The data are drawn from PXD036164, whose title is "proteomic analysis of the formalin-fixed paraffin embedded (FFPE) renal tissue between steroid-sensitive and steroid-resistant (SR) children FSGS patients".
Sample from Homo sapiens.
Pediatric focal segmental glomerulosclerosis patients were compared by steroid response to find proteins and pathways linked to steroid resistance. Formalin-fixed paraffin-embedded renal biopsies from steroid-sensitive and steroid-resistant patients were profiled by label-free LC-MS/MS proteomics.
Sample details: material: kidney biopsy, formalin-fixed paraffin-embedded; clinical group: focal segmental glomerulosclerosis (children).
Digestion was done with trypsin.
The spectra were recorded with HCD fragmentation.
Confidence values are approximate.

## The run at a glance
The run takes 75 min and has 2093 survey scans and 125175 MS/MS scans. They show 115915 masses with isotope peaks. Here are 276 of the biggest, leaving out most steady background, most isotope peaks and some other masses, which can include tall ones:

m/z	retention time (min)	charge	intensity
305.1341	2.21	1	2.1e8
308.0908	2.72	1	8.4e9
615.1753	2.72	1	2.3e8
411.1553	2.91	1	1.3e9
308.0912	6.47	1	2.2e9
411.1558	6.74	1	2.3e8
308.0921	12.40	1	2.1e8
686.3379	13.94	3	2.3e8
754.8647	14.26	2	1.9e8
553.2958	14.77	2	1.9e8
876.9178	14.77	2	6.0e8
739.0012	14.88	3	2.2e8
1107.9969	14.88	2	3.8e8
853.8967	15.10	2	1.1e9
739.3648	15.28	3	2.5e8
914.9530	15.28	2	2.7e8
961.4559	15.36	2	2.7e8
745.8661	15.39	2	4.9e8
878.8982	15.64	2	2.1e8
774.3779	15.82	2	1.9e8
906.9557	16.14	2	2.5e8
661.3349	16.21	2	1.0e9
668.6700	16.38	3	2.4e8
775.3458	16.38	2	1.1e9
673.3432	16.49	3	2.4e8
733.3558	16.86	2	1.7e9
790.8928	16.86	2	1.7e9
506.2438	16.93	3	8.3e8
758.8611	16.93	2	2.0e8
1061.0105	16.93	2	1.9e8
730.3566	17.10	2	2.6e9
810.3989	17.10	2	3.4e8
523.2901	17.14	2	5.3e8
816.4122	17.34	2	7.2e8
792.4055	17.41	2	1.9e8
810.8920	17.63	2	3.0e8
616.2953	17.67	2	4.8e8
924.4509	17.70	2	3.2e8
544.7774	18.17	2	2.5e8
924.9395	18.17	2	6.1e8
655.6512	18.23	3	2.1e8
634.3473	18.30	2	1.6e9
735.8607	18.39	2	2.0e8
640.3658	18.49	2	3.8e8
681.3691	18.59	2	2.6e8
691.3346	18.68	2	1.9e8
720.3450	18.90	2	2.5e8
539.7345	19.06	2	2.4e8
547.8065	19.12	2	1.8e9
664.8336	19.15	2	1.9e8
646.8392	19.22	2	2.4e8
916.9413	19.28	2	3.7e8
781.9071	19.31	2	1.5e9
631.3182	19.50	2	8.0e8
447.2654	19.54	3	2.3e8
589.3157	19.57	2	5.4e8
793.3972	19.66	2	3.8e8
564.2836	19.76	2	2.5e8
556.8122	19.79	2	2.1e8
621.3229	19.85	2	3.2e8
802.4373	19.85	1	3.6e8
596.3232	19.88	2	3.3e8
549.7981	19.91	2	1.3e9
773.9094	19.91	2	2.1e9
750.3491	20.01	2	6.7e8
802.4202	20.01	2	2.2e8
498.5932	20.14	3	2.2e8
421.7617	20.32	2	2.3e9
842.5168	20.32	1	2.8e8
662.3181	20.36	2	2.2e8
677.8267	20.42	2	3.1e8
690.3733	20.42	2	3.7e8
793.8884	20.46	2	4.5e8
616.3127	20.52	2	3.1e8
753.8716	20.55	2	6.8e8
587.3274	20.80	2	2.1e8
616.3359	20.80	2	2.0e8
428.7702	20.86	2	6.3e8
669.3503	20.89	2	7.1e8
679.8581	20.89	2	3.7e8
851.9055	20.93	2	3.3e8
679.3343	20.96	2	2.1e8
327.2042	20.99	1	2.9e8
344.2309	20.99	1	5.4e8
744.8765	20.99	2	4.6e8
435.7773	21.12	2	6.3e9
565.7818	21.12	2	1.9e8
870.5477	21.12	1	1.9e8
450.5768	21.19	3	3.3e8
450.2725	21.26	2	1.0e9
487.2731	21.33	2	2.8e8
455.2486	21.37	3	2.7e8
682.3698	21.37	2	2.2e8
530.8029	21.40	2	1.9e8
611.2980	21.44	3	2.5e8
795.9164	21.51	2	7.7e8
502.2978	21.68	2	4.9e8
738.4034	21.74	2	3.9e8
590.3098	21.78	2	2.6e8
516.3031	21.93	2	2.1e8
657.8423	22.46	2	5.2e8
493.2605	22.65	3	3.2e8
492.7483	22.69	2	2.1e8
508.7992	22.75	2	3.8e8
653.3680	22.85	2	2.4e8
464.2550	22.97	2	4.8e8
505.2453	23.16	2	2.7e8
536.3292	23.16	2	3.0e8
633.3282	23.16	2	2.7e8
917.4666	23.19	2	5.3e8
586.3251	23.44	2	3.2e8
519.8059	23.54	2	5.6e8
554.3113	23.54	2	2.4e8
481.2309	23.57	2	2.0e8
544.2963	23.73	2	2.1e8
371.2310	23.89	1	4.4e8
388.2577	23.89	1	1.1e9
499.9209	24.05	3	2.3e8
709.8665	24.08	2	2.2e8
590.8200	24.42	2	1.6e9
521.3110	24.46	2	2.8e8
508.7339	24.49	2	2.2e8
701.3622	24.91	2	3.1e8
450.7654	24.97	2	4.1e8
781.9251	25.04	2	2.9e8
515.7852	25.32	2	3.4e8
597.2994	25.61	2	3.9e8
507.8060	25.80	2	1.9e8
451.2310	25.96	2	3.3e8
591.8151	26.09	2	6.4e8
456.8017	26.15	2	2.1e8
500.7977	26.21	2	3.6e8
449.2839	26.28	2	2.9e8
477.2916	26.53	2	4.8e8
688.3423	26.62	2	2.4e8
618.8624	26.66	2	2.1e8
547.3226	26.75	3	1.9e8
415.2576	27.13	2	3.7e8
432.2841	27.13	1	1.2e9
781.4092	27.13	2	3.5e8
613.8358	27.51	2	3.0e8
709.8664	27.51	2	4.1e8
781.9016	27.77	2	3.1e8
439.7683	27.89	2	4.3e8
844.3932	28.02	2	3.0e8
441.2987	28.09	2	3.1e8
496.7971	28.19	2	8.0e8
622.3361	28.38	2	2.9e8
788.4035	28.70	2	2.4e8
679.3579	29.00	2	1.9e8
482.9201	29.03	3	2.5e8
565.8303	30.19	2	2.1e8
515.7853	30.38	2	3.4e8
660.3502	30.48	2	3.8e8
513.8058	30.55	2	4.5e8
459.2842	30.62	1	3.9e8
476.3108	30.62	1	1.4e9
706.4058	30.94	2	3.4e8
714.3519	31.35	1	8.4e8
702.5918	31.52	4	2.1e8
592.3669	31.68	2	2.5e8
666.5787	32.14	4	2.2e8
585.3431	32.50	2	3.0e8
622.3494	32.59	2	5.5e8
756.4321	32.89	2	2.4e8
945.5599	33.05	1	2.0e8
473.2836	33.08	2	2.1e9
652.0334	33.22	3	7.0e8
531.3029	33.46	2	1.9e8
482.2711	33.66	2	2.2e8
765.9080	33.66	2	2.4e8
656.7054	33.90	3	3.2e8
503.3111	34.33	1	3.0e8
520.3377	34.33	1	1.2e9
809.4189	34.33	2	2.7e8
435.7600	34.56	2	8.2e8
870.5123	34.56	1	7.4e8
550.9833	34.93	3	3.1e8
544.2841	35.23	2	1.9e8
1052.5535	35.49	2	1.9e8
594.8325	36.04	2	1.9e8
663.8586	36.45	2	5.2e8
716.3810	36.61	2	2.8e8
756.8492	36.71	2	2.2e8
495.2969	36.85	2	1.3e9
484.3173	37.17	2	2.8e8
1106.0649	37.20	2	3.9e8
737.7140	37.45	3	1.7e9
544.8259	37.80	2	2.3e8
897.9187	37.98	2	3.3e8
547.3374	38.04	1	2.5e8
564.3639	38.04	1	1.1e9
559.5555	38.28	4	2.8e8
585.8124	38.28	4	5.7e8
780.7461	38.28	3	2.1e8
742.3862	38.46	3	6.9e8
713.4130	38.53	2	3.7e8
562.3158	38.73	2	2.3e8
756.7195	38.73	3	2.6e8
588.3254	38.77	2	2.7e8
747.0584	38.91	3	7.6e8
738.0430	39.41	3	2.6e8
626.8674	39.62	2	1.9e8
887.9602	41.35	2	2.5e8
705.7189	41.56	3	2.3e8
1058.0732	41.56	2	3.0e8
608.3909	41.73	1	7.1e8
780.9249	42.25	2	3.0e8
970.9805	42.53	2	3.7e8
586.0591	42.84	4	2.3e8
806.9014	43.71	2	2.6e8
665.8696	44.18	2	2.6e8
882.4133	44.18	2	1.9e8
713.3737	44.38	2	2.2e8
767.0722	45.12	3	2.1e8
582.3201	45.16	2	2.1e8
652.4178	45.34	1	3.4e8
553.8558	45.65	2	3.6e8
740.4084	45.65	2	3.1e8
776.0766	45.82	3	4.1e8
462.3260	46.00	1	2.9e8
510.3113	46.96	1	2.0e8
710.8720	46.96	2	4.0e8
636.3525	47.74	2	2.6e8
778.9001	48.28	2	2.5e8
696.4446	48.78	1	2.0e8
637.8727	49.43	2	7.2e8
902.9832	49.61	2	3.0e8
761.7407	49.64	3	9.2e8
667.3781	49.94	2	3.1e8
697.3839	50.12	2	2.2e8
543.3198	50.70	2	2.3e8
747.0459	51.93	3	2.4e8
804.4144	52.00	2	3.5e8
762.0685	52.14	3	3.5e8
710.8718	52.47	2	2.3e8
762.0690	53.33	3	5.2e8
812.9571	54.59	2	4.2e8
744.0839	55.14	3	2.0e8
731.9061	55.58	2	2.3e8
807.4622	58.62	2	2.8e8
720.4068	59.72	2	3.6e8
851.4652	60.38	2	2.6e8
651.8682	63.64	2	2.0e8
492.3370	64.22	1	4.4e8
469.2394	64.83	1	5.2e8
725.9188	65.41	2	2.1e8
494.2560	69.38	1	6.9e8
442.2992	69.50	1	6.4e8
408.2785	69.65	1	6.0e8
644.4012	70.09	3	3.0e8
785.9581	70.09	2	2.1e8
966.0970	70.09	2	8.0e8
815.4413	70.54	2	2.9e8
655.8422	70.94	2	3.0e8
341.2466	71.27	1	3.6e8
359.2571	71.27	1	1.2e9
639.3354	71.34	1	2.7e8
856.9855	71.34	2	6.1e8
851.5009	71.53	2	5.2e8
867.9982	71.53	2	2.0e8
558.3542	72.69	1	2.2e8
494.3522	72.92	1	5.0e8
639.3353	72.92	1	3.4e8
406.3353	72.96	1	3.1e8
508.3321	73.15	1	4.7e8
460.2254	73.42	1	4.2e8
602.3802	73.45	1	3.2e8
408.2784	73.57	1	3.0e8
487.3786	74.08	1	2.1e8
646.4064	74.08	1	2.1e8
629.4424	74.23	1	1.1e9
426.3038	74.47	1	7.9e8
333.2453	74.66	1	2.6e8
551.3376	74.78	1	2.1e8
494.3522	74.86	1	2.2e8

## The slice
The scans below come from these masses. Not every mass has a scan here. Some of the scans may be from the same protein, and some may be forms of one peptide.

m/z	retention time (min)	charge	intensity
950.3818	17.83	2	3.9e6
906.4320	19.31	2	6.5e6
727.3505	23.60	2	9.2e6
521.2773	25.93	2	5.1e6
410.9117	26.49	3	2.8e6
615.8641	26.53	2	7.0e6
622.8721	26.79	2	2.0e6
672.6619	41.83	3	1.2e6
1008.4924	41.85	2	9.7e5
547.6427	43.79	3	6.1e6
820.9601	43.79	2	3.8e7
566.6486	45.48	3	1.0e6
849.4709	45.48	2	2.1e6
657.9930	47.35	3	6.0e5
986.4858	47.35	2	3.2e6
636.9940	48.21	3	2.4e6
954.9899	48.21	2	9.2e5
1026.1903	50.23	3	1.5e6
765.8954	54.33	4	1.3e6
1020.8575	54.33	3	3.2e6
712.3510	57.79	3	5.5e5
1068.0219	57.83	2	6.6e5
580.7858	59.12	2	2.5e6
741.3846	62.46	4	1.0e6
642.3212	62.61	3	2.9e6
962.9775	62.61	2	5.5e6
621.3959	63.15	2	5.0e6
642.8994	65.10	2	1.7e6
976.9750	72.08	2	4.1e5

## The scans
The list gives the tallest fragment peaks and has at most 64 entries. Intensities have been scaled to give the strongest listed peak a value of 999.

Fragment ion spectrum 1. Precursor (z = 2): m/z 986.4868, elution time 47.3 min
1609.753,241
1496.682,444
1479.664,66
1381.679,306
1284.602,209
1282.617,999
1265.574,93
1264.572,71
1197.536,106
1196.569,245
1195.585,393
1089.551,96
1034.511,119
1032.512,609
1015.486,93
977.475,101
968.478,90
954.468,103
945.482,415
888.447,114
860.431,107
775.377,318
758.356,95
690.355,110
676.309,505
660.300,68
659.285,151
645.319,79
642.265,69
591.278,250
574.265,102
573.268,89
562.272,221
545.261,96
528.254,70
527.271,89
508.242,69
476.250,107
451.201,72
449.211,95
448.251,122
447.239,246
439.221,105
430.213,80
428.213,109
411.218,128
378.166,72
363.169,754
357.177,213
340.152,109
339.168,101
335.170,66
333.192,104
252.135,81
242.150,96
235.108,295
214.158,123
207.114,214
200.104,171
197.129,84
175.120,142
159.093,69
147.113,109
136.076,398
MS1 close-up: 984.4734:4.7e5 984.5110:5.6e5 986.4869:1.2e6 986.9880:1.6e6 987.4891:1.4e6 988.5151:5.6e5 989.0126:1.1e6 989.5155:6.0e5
Candidate: YAQLDVSYSGLVNDNWK 99%
Peaks accounted for: {"immonium Y": 136.076, "y1": 147.113, "immonium W": 159.093, "int(AQ)": 200.104, "a2": 207.114, "int(QL-CO)": 214.158, "b2": 235.108, "int(QL)": 242.150, "y2": 333.192, "a3": 335.170, "int(QLD)": 357.177, "b3": 363.169, "int(AQLD)": 428.213, "y3-NH3": 430.213, "y3": 447.239, "b4": 476.250, "y9-NH3(2+)": 508.242, "y4": 562.272, "b5-H2O": 573.268, "b5": 591.278, "y5-NH3": 659.285, "y5": 676.309, "b6": 690.355, "y6-NH3": 758.356, "y6": 775.377, "y15-H2O(2+)": 860.431, "y7": 888.447, "y8": 945.482, "precursor-H2O(2+)": 977.475, "y9-NH3": 1015.486, "y9": 1032.512, "y10": 1195.585, "y11-NH3": 1265.574, "y11": 1282.617, "y12": 1381.679, "y13-NH3": 1479.664, "y13": 1496.682}

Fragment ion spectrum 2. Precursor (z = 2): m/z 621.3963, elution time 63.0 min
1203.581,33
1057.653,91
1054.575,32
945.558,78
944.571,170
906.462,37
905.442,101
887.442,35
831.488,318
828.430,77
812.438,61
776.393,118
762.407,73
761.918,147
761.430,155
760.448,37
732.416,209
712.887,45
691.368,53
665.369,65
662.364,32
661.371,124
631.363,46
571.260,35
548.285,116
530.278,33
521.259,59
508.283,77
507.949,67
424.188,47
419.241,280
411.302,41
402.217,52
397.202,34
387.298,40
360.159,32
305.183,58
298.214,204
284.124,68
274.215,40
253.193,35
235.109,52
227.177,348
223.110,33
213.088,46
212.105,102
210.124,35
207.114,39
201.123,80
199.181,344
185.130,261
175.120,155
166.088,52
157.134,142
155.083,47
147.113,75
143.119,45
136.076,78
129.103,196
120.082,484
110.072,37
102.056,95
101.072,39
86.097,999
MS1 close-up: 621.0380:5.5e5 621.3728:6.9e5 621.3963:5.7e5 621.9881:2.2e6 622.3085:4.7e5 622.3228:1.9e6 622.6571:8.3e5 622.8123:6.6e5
Candidate: none found

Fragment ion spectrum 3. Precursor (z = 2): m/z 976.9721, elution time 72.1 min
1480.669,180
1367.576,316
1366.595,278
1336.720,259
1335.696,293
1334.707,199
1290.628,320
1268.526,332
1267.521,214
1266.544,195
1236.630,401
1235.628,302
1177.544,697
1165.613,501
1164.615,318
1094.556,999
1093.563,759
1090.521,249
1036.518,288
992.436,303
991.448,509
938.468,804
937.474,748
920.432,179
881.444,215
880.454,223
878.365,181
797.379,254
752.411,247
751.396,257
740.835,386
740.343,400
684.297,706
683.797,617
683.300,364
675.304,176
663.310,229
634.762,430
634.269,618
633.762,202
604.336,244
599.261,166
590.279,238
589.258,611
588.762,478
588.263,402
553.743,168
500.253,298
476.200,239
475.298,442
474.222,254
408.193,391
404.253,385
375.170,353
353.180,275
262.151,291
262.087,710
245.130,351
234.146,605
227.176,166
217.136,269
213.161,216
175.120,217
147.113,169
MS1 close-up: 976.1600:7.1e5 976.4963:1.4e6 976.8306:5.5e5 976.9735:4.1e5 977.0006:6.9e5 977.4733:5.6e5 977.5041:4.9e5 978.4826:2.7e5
Candidate: [Formyl]-NIPFYISVLEENEDSR 40% / something unlisted 60%
Peaks accounted for: {"y1": 175.120, "y2-NH3": 245.130, "y2": 262.151, "b3": 353.180, "b4": 500.253, "b5": 663.310, "y7": 878.365, "y8": 991.448, "y9": 1090.521, "y10": 1177.544, "y11": 1290.628}

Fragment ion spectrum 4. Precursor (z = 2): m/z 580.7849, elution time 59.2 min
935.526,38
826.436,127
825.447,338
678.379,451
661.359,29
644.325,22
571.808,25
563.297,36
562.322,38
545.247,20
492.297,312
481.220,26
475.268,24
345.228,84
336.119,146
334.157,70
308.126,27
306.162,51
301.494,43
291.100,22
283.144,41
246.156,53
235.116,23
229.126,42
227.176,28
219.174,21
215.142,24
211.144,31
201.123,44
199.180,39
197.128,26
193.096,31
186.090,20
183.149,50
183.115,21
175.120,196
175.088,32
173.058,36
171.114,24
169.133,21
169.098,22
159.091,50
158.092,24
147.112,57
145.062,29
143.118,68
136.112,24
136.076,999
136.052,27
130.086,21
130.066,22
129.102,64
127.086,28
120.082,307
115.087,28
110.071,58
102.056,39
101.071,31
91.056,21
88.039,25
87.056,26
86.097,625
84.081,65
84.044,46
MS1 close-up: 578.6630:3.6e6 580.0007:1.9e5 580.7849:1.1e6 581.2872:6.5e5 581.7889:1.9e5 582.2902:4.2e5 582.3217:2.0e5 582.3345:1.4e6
Candidate: DGYFWFVAR 99%
Peaks accounted for: {"a1": 88.039, "immonium F": 120.082, "immonium Y": 136.076, "int(VA-CO)": 143.118, "a2": 145.062, "y1-NH3": 158.092, "immonium W": 159.091, "int(VA)": 171.114, "b2": 173.058, "y1": 175.120, "y2": 246.156, "int(FW-CO)": 306.162, "a3": 308.126, "int(FW)": 334.157, "b3": 336.119, "y3": 345.228, "y4-NH3": 475.268, "y4": 492.297, "y5-NH3": 661.359, "y5": 678.379, "y6": 825.447}

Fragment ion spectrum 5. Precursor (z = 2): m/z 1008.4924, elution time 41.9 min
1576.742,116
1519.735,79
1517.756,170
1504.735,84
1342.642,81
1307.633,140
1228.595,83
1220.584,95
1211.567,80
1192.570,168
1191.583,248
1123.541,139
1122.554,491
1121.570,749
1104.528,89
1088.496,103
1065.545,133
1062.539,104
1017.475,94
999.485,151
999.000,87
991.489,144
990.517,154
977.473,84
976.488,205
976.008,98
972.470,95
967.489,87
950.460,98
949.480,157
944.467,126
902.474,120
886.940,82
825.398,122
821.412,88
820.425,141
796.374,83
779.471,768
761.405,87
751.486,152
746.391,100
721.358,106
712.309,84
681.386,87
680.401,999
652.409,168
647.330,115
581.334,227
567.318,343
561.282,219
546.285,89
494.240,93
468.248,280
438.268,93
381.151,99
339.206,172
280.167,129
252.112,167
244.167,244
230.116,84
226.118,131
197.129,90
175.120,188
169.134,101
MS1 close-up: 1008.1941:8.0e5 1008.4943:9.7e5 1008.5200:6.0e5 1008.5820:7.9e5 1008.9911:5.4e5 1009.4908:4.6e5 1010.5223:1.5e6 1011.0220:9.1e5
Candidate: HNEIM[Oxidation]AIFFTSGTSGYPK 99%
Peaks accounted for: {"y2": 244.167, "b2": 252.112, "b3": 381.151, "b4": 494.240, "b6": 712.309, "y8": 796.374, "b7": 825.398, "a8": 944.467, "b8": 972.470, "precursor-CH4SO(2+)": 976.488, "precursor-H2O(2+)": 999.485, "y11": 1191.583, "b10": 1220.584, "b11": 1307.633, "y14-H2O": 1504.735}

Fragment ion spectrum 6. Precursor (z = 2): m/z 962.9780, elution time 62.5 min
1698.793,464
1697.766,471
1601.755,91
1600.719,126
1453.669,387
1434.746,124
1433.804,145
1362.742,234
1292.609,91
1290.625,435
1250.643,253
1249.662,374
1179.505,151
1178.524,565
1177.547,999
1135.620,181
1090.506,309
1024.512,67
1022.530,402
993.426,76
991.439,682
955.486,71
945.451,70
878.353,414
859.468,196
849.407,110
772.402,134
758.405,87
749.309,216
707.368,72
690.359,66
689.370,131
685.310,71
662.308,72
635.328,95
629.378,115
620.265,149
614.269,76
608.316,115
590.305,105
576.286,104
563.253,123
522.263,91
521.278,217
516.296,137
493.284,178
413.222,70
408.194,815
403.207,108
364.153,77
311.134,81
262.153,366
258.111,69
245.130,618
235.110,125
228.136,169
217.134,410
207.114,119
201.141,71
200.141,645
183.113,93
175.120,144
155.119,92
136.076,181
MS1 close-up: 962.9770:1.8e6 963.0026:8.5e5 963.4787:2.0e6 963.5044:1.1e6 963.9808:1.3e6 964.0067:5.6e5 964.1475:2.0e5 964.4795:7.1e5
Candidate: NIPFYISVLEENEDSR 99%
Peaks accounted for: {"immonium Y": 136.076, "y1": 175.120, "a2": 200.141, "b2": 228.136, "y2-NH3": 245.130, "y2": 262.153, "int(PFY)": 408.194, "int(IPFY)": 521.278, "int(PFYIS)": 608.316, "y5": 620.265, "b5": 635.328, "y6": 749.309, "y14(2+)": 849.407, "y7": 878.353, "y8": 991.439, "y9": 1090.506, "y10": 1177.547, "y11": 1290.625}

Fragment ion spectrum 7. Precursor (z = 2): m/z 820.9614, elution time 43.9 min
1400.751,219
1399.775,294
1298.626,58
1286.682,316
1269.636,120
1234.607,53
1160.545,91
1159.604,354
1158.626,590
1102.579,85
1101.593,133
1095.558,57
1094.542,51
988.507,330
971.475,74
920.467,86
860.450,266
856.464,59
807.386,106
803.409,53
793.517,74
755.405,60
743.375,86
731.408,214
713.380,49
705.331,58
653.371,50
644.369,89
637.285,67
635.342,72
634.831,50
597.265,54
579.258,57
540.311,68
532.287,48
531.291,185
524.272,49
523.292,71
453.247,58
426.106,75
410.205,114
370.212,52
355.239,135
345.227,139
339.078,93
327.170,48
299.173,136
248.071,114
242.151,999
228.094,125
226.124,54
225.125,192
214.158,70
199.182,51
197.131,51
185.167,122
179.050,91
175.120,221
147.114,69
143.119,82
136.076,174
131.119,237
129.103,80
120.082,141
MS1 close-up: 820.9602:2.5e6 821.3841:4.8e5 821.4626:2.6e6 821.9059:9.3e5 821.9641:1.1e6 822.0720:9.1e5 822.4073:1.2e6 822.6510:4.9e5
Candidate: LQIQGLQESLGEGIR 99%
Peaks accounted for: {"y1": 175.120, "a2": 214.158, "b2-NH3": 225.125, "b2": 242.151, "int(IQG)": 299.173, "y3": 345.227, "b3": 355.239, "int(QIQ)": 370.212, "b5-NH3": 523.292, "y5": 531.291, "b5": 540.311, "y12-H2O(2+)": 634.831, "y6": 644.369, "y7": 731.408, "y14-H2O(2+)": 755.405, "y8": 860.450, "y9-NH3": 971.475, "y9": 988.507, "y10": 1101.593, "y11": 1158.626, "y12-NH3": 1269.636, "y12": 1286.682, "y13": 1399.775}

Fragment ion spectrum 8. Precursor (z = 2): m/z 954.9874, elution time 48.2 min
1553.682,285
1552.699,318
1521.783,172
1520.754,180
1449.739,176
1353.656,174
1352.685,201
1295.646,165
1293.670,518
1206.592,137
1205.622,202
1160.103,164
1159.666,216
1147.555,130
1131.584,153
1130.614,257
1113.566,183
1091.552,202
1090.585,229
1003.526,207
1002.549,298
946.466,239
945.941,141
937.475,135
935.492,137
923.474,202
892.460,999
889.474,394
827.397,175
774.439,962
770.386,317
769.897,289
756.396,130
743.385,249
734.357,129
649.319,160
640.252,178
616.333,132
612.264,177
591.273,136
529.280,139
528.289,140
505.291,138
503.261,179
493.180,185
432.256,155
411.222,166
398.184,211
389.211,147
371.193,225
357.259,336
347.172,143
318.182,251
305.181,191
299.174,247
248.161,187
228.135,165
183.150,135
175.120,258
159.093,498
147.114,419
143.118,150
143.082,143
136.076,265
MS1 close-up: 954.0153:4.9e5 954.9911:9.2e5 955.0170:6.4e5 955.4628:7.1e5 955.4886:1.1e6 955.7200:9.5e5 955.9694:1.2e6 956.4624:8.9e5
Candidate: AAIDWFDGK[Methyl]EFSGNPIK 65% / AAIDWFDGKE[Methyl]FSGNPIK 20% / something unlisted 15%
These differ only in where the modification sits.
Peaks accounted for (first sequence): {"b2": 143.082, "y1": 147.114, "immonium W": 159.093, "b4": 371.193, "y13(2+)": 769.897, "y14(2+)": 827.397, "precursor-NH3(2+)": 946.466, "y10": 1090.585, "b10": 1147.555, "y11": 1205.622, "y12": 1352.685, "y13-H2O": 1520.754, "b14": 1552.699}

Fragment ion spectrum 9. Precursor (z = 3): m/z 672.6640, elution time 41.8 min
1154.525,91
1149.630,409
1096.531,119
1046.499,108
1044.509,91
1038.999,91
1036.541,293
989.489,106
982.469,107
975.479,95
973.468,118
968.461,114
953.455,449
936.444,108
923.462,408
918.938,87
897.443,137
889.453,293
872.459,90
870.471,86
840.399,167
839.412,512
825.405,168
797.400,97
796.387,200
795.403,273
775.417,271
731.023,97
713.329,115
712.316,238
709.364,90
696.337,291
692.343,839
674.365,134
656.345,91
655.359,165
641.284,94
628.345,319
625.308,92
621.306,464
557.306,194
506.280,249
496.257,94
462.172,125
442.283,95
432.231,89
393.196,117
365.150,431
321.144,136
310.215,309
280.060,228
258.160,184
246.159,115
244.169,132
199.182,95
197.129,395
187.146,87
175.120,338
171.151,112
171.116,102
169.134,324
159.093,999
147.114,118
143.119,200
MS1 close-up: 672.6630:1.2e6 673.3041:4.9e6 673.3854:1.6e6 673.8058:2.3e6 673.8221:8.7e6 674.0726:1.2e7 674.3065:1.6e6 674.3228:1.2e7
The same neutral mass as scan 5, at another charge and at about the same time. Shared peaks include scan 5's b6, b7, y2 and y8.
Candidate: HNEIM[Oxidation]AIFFTSGTSGYPK 90%
Peaks accounted for: {"y1": 147.114, "y2": 244.169, "b5(2+)": 321.144, "b5": 641.284, "y7-NH3": 692.343, "y7": 709.364, "b6": 712.316, "y8": 796.387, "b7": 825.405, "y9": 897.443, "y10": 1044.509}

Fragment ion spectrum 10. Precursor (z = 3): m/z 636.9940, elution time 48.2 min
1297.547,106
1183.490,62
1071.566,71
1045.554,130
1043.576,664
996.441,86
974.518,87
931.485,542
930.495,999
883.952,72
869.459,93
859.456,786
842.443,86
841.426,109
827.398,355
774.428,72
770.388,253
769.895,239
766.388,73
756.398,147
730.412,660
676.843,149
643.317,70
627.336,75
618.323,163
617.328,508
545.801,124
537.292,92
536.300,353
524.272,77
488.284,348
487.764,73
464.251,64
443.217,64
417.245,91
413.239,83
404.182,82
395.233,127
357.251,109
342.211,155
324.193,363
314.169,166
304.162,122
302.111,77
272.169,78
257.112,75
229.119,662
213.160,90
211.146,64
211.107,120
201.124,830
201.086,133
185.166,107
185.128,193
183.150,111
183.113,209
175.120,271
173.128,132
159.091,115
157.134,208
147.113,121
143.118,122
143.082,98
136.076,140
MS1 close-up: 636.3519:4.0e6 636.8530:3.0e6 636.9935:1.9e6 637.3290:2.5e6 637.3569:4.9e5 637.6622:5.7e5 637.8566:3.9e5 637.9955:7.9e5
Candidate: AAIDWFDGK[Methyl]EFSGNPIK 25% / AAIDWFDGKE[Methyl]FSGNPIK 10% / something unlisted 65%
These differ only in where the modification sits.
Peaks accounted for (first sequence): {"b2": 143.082, "y1": 147.113, "immonium W": 159.091, "y3": 357.251, "y10-NH3(2+)": 537.292, "y10(2+)": 545.801, "y12(2+)": 676.843, "y13(2+)": 769.895, "y14(2+)": 827.398, "y15(2+)": 883.952}

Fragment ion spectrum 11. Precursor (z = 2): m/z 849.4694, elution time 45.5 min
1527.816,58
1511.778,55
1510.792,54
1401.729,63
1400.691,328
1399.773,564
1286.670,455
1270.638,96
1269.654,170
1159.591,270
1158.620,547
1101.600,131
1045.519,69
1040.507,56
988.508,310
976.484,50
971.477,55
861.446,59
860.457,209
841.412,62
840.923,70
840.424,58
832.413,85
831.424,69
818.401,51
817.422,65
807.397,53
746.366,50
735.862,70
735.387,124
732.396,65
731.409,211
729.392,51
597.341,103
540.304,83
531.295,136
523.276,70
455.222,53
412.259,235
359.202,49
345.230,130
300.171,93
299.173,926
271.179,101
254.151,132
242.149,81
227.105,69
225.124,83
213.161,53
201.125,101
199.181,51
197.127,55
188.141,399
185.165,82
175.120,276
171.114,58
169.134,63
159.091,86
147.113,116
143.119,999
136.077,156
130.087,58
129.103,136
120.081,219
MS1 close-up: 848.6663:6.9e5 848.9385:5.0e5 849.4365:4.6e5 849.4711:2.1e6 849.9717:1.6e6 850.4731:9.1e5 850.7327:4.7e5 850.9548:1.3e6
Compared with scan 7, the neutral mass is about 57.02 Da heavier. Recurring here: scan 7's y5, y7, y8, y9, y10, y11, y12 and y13. Moved by the same mass: that scan's b2 to 299.173, b3 to 412.259, b5 to 597.341.
Candidate: [Carbamidomethyl]-LQIQGLQESLGEGIR 85% / something unlisted 15%
Peaks accounted for: {"a1": 143.119, "b1": 171.114, "y1": 175.120, "int(SL)": 201.125, "int(QI)": 242.149, "a2": 271.179, "b2": 299.173, "y3": 345.230, "b3": 412.259, "y5": 531.295, "b5": 597.341, "y7": 731.409, "y8": 860.457, "y9-NH3": 971.477, "y9": 988.508, "y10": 1101.600, "y11": 1158.620, "y12-NH3": 1269.654, "y12": 1286.670, "y13": 1399.773, "y14-NH3": 1510.792, "y14": 1527.816}

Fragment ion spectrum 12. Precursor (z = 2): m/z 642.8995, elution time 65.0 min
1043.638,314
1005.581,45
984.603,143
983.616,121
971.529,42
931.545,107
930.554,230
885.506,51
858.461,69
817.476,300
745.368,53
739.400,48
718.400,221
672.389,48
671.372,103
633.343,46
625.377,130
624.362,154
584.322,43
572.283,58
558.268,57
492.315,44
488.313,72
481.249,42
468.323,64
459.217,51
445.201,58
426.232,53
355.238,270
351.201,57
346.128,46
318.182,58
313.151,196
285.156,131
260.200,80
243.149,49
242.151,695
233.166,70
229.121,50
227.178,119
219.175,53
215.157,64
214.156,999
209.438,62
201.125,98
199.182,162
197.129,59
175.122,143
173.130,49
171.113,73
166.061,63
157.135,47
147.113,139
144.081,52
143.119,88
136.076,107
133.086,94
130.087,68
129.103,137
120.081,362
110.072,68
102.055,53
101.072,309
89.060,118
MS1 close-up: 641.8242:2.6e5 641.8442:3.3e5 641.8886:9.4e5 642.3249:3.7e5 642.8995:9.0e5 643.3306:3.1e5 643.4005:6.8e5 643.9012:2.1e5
Candidate: [Carbamidomethyl]-ALLLVTEDILK 70% / something unlisted 30%
Peaks accounted for: {"a1": 101.072, "immonium E": 102.055, "y1-H2O": 129.103, "y1-NH3": 130.087, "y1": 147.113, "int(VT-CO)": 173.130, "int(LL-CO)": 199.182, "int(VT)": 201.125, "a2": 214.156, "int(LL)": 227.178, "int(DI)": 229.121, "b2": 242.151, "y2": 260.200, "int(TED)": 346.128, "b3": 355.238, "b4": 468.323, "y4": 488.313, "y6": 718.400, "y7": 817.476, "y8": 930.554, "y9": 1043.638}

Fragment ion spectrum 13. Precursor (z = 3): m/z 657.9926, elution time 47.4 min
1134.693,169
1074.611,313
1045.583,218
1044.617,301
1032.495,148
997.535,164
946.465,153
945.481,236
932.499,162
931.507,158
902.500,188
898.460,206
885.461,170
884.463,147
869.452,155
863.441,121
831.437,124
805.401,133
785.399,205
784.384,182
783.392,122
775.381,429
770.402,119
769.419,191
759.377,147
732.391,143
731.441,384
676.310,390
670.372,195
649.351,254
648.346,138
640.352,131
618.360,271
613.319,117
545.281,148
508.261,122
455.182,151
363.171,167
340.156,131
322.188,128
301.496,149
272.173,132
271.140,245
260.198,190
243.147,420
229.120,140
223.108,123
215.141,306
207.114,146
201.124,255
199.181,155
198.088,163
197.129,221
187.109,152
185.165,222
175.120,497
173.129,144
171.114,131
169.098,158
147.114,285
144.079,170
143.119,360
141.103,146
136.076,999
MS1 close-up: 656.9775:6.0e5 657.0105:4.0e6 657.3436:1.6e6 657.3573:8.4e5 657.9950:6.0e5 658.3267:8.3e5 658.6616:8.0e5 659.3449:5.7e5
The same neutral mass as scan 1, in a different charge state and at about the same time. The peaks in common include that scan's b3, y1, y5, y6, y8 and y9.
Candidate: YAQLDVSYSGLVNDNWK 90%
Peaks accounted for: {"immonium Y": 136.076, "y1": 147.114, "a2": 207.114, "b3": 363.171, "y5": 676.310, "b7-H2O": 759.377, "y6": 775.381, "y14(2+)": 805.401, "y8": 945.481, "y9": 1032.495}

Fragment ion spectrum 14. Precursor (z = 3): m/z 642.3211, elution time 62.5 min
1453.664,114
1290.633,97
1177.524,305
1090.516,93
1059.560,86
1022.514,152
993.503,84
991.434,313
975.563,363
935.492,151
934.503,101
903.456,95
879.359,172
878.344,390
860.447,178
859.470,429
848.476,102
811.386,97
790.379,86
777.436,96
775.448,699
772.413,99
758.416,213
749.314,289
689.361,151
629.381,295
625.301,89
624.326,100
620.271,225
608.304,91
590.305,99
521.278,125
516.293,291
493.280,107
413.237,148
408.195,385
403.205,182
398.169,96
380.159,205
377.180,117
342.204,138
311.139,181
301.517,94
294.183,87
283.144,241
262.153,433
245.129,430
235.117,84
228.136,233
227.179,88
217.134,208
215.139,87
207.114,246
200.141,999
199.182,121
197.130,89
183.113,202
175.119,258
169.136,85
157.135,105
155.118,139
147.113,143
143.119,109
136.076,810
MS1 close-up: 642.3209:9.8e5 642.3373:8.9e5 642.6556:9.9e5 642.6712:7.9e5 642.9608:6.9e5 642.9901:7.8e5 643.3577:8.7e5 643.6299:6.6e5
Same neutral mass as scan 6, at another charge and at about the same time. Recurring here: that scan's y2, y5, y6, y7, y8, y9, y10 and y11.
Candidate: NIPFYISVLEENEDSR 99%
Peaks accounted for: {"immonium Y": 136.076, "y1": 175.119, "a2": 200.141, "b2": 228.136, "y2-NH3": 245.129, "y2": 262.153, "int(VLE)": 342.204, "y3": 377.180, "int(PFY)": 408.195, "int(IPFY)": 521.278, "y5": 620.271, "y6": 749.314, "y7": 878.344, "b8": 934.503, "y8": 991.434, "y9": 1090.516, "y10": 1177.524, "y11": 1290.633, "y12": 1453.664}

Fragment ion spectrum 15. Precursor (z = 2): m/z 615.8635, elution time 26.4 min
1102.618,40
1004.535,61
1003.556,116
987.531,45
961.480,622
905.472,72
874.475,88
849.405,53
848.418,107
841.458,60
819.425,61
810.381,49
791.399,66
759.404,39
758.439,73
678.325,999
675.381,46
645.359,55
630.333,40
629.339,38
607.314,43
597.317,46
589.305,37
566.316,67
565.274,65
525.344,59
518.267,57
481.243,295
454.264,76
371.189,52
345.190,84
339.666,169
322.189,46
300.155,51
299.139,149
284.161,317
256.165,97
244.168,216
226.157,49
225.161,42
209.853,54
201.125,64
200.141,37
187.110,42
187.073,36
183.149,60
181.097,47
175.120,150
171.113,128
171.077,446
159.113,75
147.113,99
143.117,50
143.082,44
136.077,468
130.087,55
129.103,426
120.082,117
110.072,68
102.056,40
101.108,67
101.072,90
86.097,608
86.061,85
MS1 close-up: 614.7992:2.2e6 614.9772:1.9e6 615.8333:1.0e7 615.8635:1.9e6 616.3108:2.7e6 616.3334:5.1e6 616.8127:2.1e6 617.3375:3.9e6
Candidate: KVEFIQELPK 99%
Peaks accounted for: {"immonium L/I": 86.097, "immonium Q": 101.072, "a1": 101.108, "immonium E": 102.056, "immonium F": 120.082, "y1-H2O": 129.103, "y1-NH3": 130.087, "y1": 147.113, "y2-H2O": 226.157, "y2": 244.168, "y5-NH3": 597.317, "b7": 874.475, "y8": 1003.556, "y9": 1102.618}

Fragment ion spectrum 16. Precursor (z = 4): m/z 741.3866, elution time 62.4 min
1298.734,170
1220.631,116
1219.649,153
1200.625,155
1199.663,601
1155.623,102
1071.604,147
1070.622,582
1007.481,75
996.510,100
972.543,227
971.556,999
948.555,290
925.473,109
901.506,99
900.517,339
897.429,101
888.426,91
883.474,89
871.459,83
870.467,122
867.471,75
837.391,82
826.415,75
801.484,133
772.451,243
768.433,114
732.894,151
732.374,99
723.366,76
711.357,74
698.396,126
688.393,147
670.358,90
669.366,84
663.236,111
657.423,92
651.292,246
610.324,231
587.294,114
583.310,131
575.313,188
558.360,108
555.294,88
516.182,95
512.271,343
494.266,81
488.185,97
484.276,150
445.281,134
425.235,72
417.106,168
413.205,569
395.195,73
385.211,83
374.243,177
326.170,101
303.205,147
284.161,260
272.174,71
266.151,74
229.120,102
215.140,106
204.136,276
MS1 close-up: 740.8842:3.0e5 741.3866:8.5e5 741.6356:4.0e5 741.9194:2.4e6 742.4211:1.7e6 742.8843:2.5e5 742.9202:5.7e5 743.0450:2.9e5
Candidate: unassigned
Several fragments fit a peptide of similar m/z: SPVEVAQDVLAAVGK [z=2] - y2 204.136, b3 284.161, y3 303.205, y4 374.243, b4 413.205, b5 512.271, y6 558.360, b6 583.310, y8 772.451, y9 900.517, y10 971.556, y11 1070.622, y12 1199.663, y13 1298.734

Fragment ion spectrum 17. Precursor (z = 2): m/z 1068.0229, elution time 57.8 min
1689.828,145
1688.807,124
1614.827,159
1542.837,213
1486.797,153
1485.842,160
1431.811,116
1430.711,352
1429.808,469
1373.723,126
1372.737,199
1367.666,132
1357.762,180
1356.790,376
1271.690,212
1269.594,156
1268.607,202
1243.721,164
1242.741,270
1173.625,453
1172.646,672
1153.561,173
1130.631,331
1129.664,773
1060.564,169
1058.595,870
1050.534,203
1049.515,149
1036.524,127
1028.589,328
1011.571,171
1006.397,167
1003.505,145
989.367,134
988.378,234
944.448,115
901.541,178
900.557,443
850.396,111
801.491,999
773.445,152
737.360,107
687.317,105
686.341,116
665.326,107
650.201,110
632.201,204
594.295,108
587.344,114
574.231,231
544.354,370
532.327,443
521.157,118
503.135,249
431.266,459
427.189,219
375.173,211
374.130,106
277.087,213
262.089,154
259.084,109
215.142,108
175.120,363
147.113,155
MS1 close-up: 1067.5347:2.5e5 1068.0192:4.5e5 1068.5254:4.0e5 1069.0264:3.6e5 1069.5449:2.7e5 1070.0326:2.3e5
Candidate: EDEM[Oxidation]EENLTQVGSILGNLK 99%
Peaks accounted for: {"y1": 147.113, "y4": 431.266, "b4": 521.157, "y5": 544.354, "b5-H2O": 632.201, "b5": 650.201, "y8": 801.491, "y9": 900.557, "b8-H2O": 988.378, "y18(2+)": 1003.505, "y10-NH3": 1011.571, "y11": 1129.664, "y12": 1242.741, "y13": 1356.790, "y14": 1485.842}

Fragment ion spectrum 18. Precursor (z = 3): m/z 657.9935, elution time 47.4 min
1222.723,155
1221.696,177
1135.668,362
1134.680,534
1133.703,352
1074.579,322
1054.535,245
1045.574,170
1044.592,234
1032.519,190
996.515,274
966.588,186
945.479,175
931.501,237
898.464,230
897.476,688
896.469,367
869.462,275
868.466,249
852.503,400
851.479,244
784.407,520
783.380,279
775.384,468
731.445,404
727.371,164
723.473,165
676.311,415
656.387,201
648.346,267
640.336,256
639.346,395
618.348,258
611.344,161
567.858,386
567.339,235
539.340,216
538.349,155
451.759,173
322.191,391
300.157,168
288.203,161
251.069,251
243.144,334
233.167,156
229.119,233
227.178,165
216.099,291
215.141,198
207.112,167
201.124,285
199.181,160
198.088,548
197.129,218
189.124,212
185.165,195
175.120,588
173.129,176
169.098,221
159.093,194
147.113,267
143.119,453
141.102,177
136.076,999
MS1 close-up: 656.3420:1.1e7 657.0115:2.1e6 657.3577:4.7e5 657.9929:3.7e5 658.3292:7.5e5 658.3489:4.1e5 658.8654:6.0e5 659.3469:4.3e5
Same neutral mass as scan 1, at another charge and at about the same time. Recurring here: scan 1's y1, y5, y6, y8 and y9.
Candidate: YAQLDVSYSGLVNDNWK 90%
Peaks accounted for: {"immonium Y": 136.076, "y1": 147.113, "immonium W": 159.093, "a2": 207.112, "y5": 676.311, "y6": 775.384, "y8": 945.479, "y9": 1032.519}

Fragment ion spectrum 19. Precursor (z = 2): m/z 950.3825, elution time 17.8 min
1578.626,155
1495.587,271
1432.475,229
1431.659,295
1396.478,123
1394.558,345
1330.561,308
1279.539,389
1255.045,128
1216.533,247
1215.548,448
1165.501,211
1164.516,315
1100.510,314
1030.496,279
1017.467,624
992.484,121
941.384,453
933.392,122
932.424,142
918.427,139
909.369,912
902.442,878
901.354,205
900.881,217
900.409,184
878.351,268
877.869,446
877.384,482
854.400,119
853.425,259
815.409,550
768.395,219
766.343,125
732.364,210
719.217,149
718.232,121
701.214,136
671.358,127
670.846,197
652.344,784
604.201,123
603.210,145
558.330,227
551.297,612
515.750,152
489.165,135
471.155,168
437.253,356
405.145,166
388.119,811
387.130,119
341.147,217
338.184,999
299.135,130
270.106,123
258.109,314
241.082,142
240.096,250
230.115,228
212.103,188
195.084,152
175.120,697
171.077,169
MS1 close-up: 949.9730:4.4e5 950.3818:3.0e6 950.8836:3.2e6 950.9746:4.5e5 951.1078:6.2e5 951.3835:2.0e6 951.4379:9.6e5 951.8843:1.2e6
Candidate: QEM[Oxidation]TDDM[Oxidation]DSYTNVYR 99%
Peaks accounted for: {"y1": 175.120, "a2": 230.115, "b2-H2O": 240.096, "b2-NH3": 241.082, "b2": 258.109, "y2": 338.184, "b3-CH4SO": 341.147, "b3-NH3": 388.119, "b3": 405.145, "y3": 437.253, "b4-NH3": 489.165, "y4": 551.297, "b5-H2O": 603.210, "b5-NH3": 604.201, "y5": 652.344, "b6-H2O": 718.232, "b6-NH3": 719.217, "y6": 815.409, "y7": 902.442, "y8": 1017.467, "y9-CH4SO": 1100.510, "y10": 1279.539, "y11-CH4SO": 1330.561, "y11": 1394.558}

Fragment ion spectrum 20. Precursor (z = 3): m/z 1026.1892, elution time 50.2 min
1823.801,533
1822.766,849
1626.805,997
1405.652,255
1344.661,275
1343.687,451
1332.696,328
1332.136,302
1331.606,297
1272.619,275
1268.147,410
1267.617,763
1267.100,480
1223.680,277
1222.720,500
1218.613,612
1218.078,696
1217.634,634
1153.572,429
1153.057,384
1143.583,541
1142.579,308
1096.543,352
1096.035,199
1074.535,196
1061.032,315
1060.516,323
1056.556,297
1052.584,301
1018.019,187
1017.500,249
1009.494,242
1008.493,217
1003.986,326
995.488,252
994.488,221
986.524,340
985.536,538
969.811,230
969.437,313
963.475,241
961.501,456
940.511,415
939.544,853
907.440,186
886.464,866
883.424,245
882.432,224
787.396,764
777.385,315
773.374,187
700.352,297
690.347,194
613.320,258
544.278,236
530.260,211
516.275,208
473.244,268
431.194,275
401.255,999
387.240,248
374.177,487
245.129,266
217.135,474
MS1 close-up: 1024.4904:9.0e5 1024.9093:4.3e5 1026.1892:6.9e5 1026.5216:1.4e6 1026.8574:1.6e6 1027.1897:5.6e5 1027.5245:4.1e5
Candidate: IGPFEVENALNEHPSVAESAVVSSPDP[Oxidation]IR 70% / something unlisted 30%
Peaks accounted for: {"y3": 401.255, "y4": 516.275, "b5": 544.278, "y5": 613.320, "y6": 700.352, "y7": 787.396, "y17(2+)": 882.432, "y8": 886.464, "y9": 985.536, "y19-NH3(2+)": 995.488, "y19(2+)": 1003.986, "y10": 1056.556, "y20(2+)": 1060.516, "b21(2+)": 1096.035, "b21(2+) M+1": 1096.543, "y11": 1143.583, "y22(2+)": 1153.057, "y24(2+)": 1267.100, "y12": 1272.619, "y13": 1343.687, "y16": 1626.805}

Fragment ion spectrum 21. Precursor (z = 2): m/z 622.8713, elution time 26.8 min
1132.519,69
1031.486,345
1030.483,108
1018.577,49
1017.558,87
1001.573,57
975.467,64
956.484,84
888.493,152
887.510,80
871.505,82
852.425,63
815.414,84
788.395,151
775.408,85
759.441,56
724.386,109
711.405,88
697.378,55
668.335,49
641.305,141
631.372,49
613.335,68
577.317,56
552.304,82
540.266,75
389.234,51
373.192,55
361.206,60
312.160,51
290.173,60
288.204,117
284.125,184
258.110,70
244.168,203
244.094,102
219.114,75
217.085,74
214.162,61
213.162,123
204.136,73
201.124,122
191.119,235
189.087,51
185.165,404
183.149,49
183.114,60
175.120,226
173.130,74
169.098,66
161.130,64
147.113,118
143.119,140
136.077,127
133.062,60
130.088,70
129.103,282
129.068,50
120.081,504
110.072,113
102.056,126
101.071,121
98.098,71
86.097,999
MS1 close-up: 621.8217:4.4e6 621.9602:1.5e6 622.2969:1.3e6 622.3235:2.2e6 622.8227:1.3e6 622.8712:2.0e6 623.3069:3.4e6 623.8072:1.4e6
Against scan 15, this peptide measures about 14.02 Da heavier. Recurring here: that scan's y1 and y2. Shifted by that mass: that scan's b7 to 888.493.
Candidate: K[Methyl]VEFIQELPK 50% / KVE[Methyl]FIQELPK 15% / something unlisted 35%
These differ only in where the modification sits.
Peaks accounted for (first sequence): {"immonium L/I": 86.097, "immonium Q": 101.071, "immonium E": 102.056, "immonium F": 120.081, "y1-H2O": 129.103, "y1-NH3": 130.088, "y1": 147.113, "y2": 244.168, "b5": 631.372, "b6": 759.441, "b7": 888.493, "b8": 1001.573}

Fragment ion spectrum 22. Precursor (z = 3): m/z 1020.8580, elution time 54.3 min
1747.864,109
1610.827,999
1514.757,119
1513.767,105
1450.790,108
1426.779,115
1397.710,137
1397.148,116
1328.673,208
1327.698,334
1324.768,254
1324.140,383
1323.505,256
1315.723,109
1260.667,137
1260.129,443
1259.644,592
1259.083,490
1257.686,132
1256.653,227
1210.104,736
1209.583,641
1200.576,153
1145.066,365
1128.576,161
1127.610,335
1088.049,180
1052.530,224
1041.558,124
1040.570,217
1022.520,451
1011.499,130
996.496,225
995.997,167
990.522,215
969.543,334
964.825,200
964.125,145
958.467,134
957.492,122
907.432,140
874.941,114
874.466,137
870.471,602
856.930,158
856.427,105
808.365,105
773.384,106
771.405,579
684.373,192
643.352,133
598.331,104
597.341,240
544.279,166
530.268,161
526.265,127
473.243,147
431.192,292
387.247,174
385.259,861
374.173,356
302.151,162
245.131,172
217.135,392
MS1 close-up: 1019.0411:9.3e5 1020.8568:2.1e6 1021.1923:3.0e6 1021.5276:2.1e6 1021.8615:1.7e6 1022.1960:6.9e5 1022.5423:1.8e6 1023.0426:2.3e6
Candidate: IGPFEVENALNEHPSVAESAVVSSPDPIR 99%
Peaks accounted for: {"int(PF-CO)": 217.135, "int(PF)": 245.131, "int(GPF)": 302.151, "int(PFE)": 374.173, "y3": 385.259, "int(GPFE)": 431.192, "int(PFEV)": 473.243, "b5-H2O": 526.265, "b5": 544.279, "y5": 597.341, "b6": 643.352, "y6": 684.373, "y7": 771.405, "y8": 870.471, "y17(2+)": 874.466, "b18-H2O(2+)": 958.467, "y9": 969.543, "y19(2+)": 995.997, "y19(2+) M+1": 996.496, "y10": 1040.570, "y20(2+)": 1052.530, "y21(2+)": 1088.049, "y11": 1127.610, "y22(2+)": 1145.066, "y23-H2O(2+)": 1200.576, "y23(2+)": 1209.583, "y12": 1256.653, "y13": 1327.698, "y14": 1426.779, "y15": 1513.767, "y16": 1610.827, "y17": 1747.864}

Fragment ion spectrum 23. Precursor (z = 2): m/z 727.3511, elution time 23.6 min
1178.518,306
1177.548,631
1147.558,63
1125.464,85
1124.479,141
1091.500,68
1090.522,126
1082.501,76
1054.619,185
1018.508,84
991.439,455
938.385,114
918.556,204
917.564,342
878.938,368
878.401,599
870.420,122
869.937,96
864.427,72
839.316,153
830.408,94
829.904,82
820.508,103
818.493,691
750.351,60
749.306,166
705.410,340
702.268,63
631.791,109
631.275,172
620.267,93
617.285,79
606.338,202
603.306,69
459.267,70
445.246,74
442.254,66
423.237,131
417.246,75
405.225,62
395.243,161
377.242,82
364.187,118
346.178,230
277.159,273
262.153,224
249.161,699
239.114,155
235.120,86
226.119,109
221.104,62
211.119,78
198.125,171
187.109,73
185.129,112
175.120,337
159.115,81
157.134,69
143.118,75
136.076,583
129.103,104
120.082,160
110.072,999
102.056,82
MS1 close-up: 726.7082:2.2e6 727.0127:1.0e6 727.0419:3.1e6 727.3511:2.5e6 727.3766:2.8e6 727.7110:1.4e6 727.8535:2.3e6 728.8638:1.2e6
Relative to scan 6, the neutral mass is about 471.25 Da lighter. The peaks in common include scan 6's y1, y2, y5, y6, y8, y9 and y10.
Candidate: YISVLEENEDSR 99%
Peaks accounted for: {"immonium E": 102.056, "immonium Y": 136.076, "y1": 175.120, "a2": 249.161, "y2": 262.153, "b2": 277.159, "b3-H2O": 346.178, "b3": 364.187, "b4-H2O": 445.246, "y5": 620.267, "y6": 749.306, "y8": 991.439, "y9": 1090.522, "y10": 1177.548}

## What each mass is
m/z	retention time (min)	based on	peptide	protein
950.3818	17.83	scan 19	QEM[Oxidation]TDDM[Oxidation]DSYTNVYR	GLYATL1 (or a close relative)
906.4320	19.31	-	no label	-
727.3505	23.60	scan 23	YISVLEENEDSR	GLYATL1
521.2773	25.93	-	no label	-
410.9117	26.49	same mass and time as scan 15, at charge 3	KVEFIQELPK	ACSM3
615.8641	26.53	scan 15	KVEFIQELPK	ACSM3
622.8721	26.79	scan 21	K[Methyl]VEFIQELPK (uncertain)	ACSM3, if the peptide is right
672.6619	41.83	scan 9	HNEIM[Oxidation]AIFFTSGTSGYPK	ACSM3
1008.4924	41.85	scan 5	HNEIM[Oxidation]AIFFTSGTSGYPK	ACSM3
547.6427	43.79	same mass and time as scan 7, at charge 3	LQIQGLQESLGEGIR	GLYATL1
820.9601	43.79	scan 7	LQIQGLQESLGEGIR	GLYATL1
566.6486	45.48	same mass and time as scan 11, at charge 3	[Carbamidomethyl]-LQIQGLQESLGEGIR	GLYATL1
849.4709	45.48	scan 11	[Carbamidomethyl]-LQIQGLQESLGEGIR	GLYATL1
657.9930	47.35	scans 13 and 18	YAQLDVSYSGLVNDNWK	GLYATL1
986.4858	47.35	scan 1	YAQLDVSYSGLVNDNWK	GLYATL1
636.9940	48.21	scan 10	AAIDWFDGK[Methyl]EFSGNPIK (only a guess)	FUS, if the peptide is right
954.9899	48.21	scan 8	AAIDWFDGK[Methyl]EFSGNPIK (site uncertain)	FUS
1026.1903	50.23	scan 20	IGPFEVENALNEHPSVAESAVVSSPDP[Oxidation]IR (uncertain)	ACSM3, if the peptide is right
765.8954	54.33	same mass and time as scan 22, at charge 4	IGPFEVENALNEHPSVAESAVVSSPDPIR	ACSM3
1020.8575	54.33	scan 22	IGPFEVENALNEHPSVAESAVVSSPDPIR	ACSM3
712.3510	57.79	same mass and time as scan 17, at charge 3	EDEM[Oxidation]EENLTQVGSILGNLK	SNAP23
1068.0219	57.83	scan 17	EDEM[Oxidation]EENLTQVGSILGNLK	SNAP23
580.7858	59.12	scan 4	DGYFWFVAR	ACSM3
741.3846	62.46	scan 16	no label	-
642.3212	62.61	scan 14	NIPFYISVLEENEDSR	GLYATL1
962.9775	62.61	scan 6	NIPFYISVLEENEDSR	GLYATL1
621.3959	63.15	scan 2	no label	-
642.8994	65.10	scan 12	[Carbamidomethyl]-ALLLVTEDILK (uncertain)	GLYATL1, if the peptide is right
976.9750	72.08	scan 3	[Formyl]-NIPFYISVLEENEDSR (only a guess)	GLYATL1, if the peptide is right

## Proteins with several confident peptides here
- Scans 1, 6, 7, 11, 13, 14, 18, 19 and 23: 5 peptides of Glycine N-acyltransferase-like protein 1 (GLYATL1, Q969I3). These scans cover residues 62-76, 101-115, 171-187 and 259-274 of its 302 residues. 1 of the peptides could also come from a close relative. Scans 3 and 12 may belong here too.
- Scans 4, 5, 9, 15 and 22: 4 peptides of Acyl-coenzyme A synthetase ACSM3, mitochondrial (ACSM3, Q53FZ2). These scans cover residues 226-243, 468-476, 488-516 and 558-567 of its 586 residues. Scans 20 and 21 may belong here too.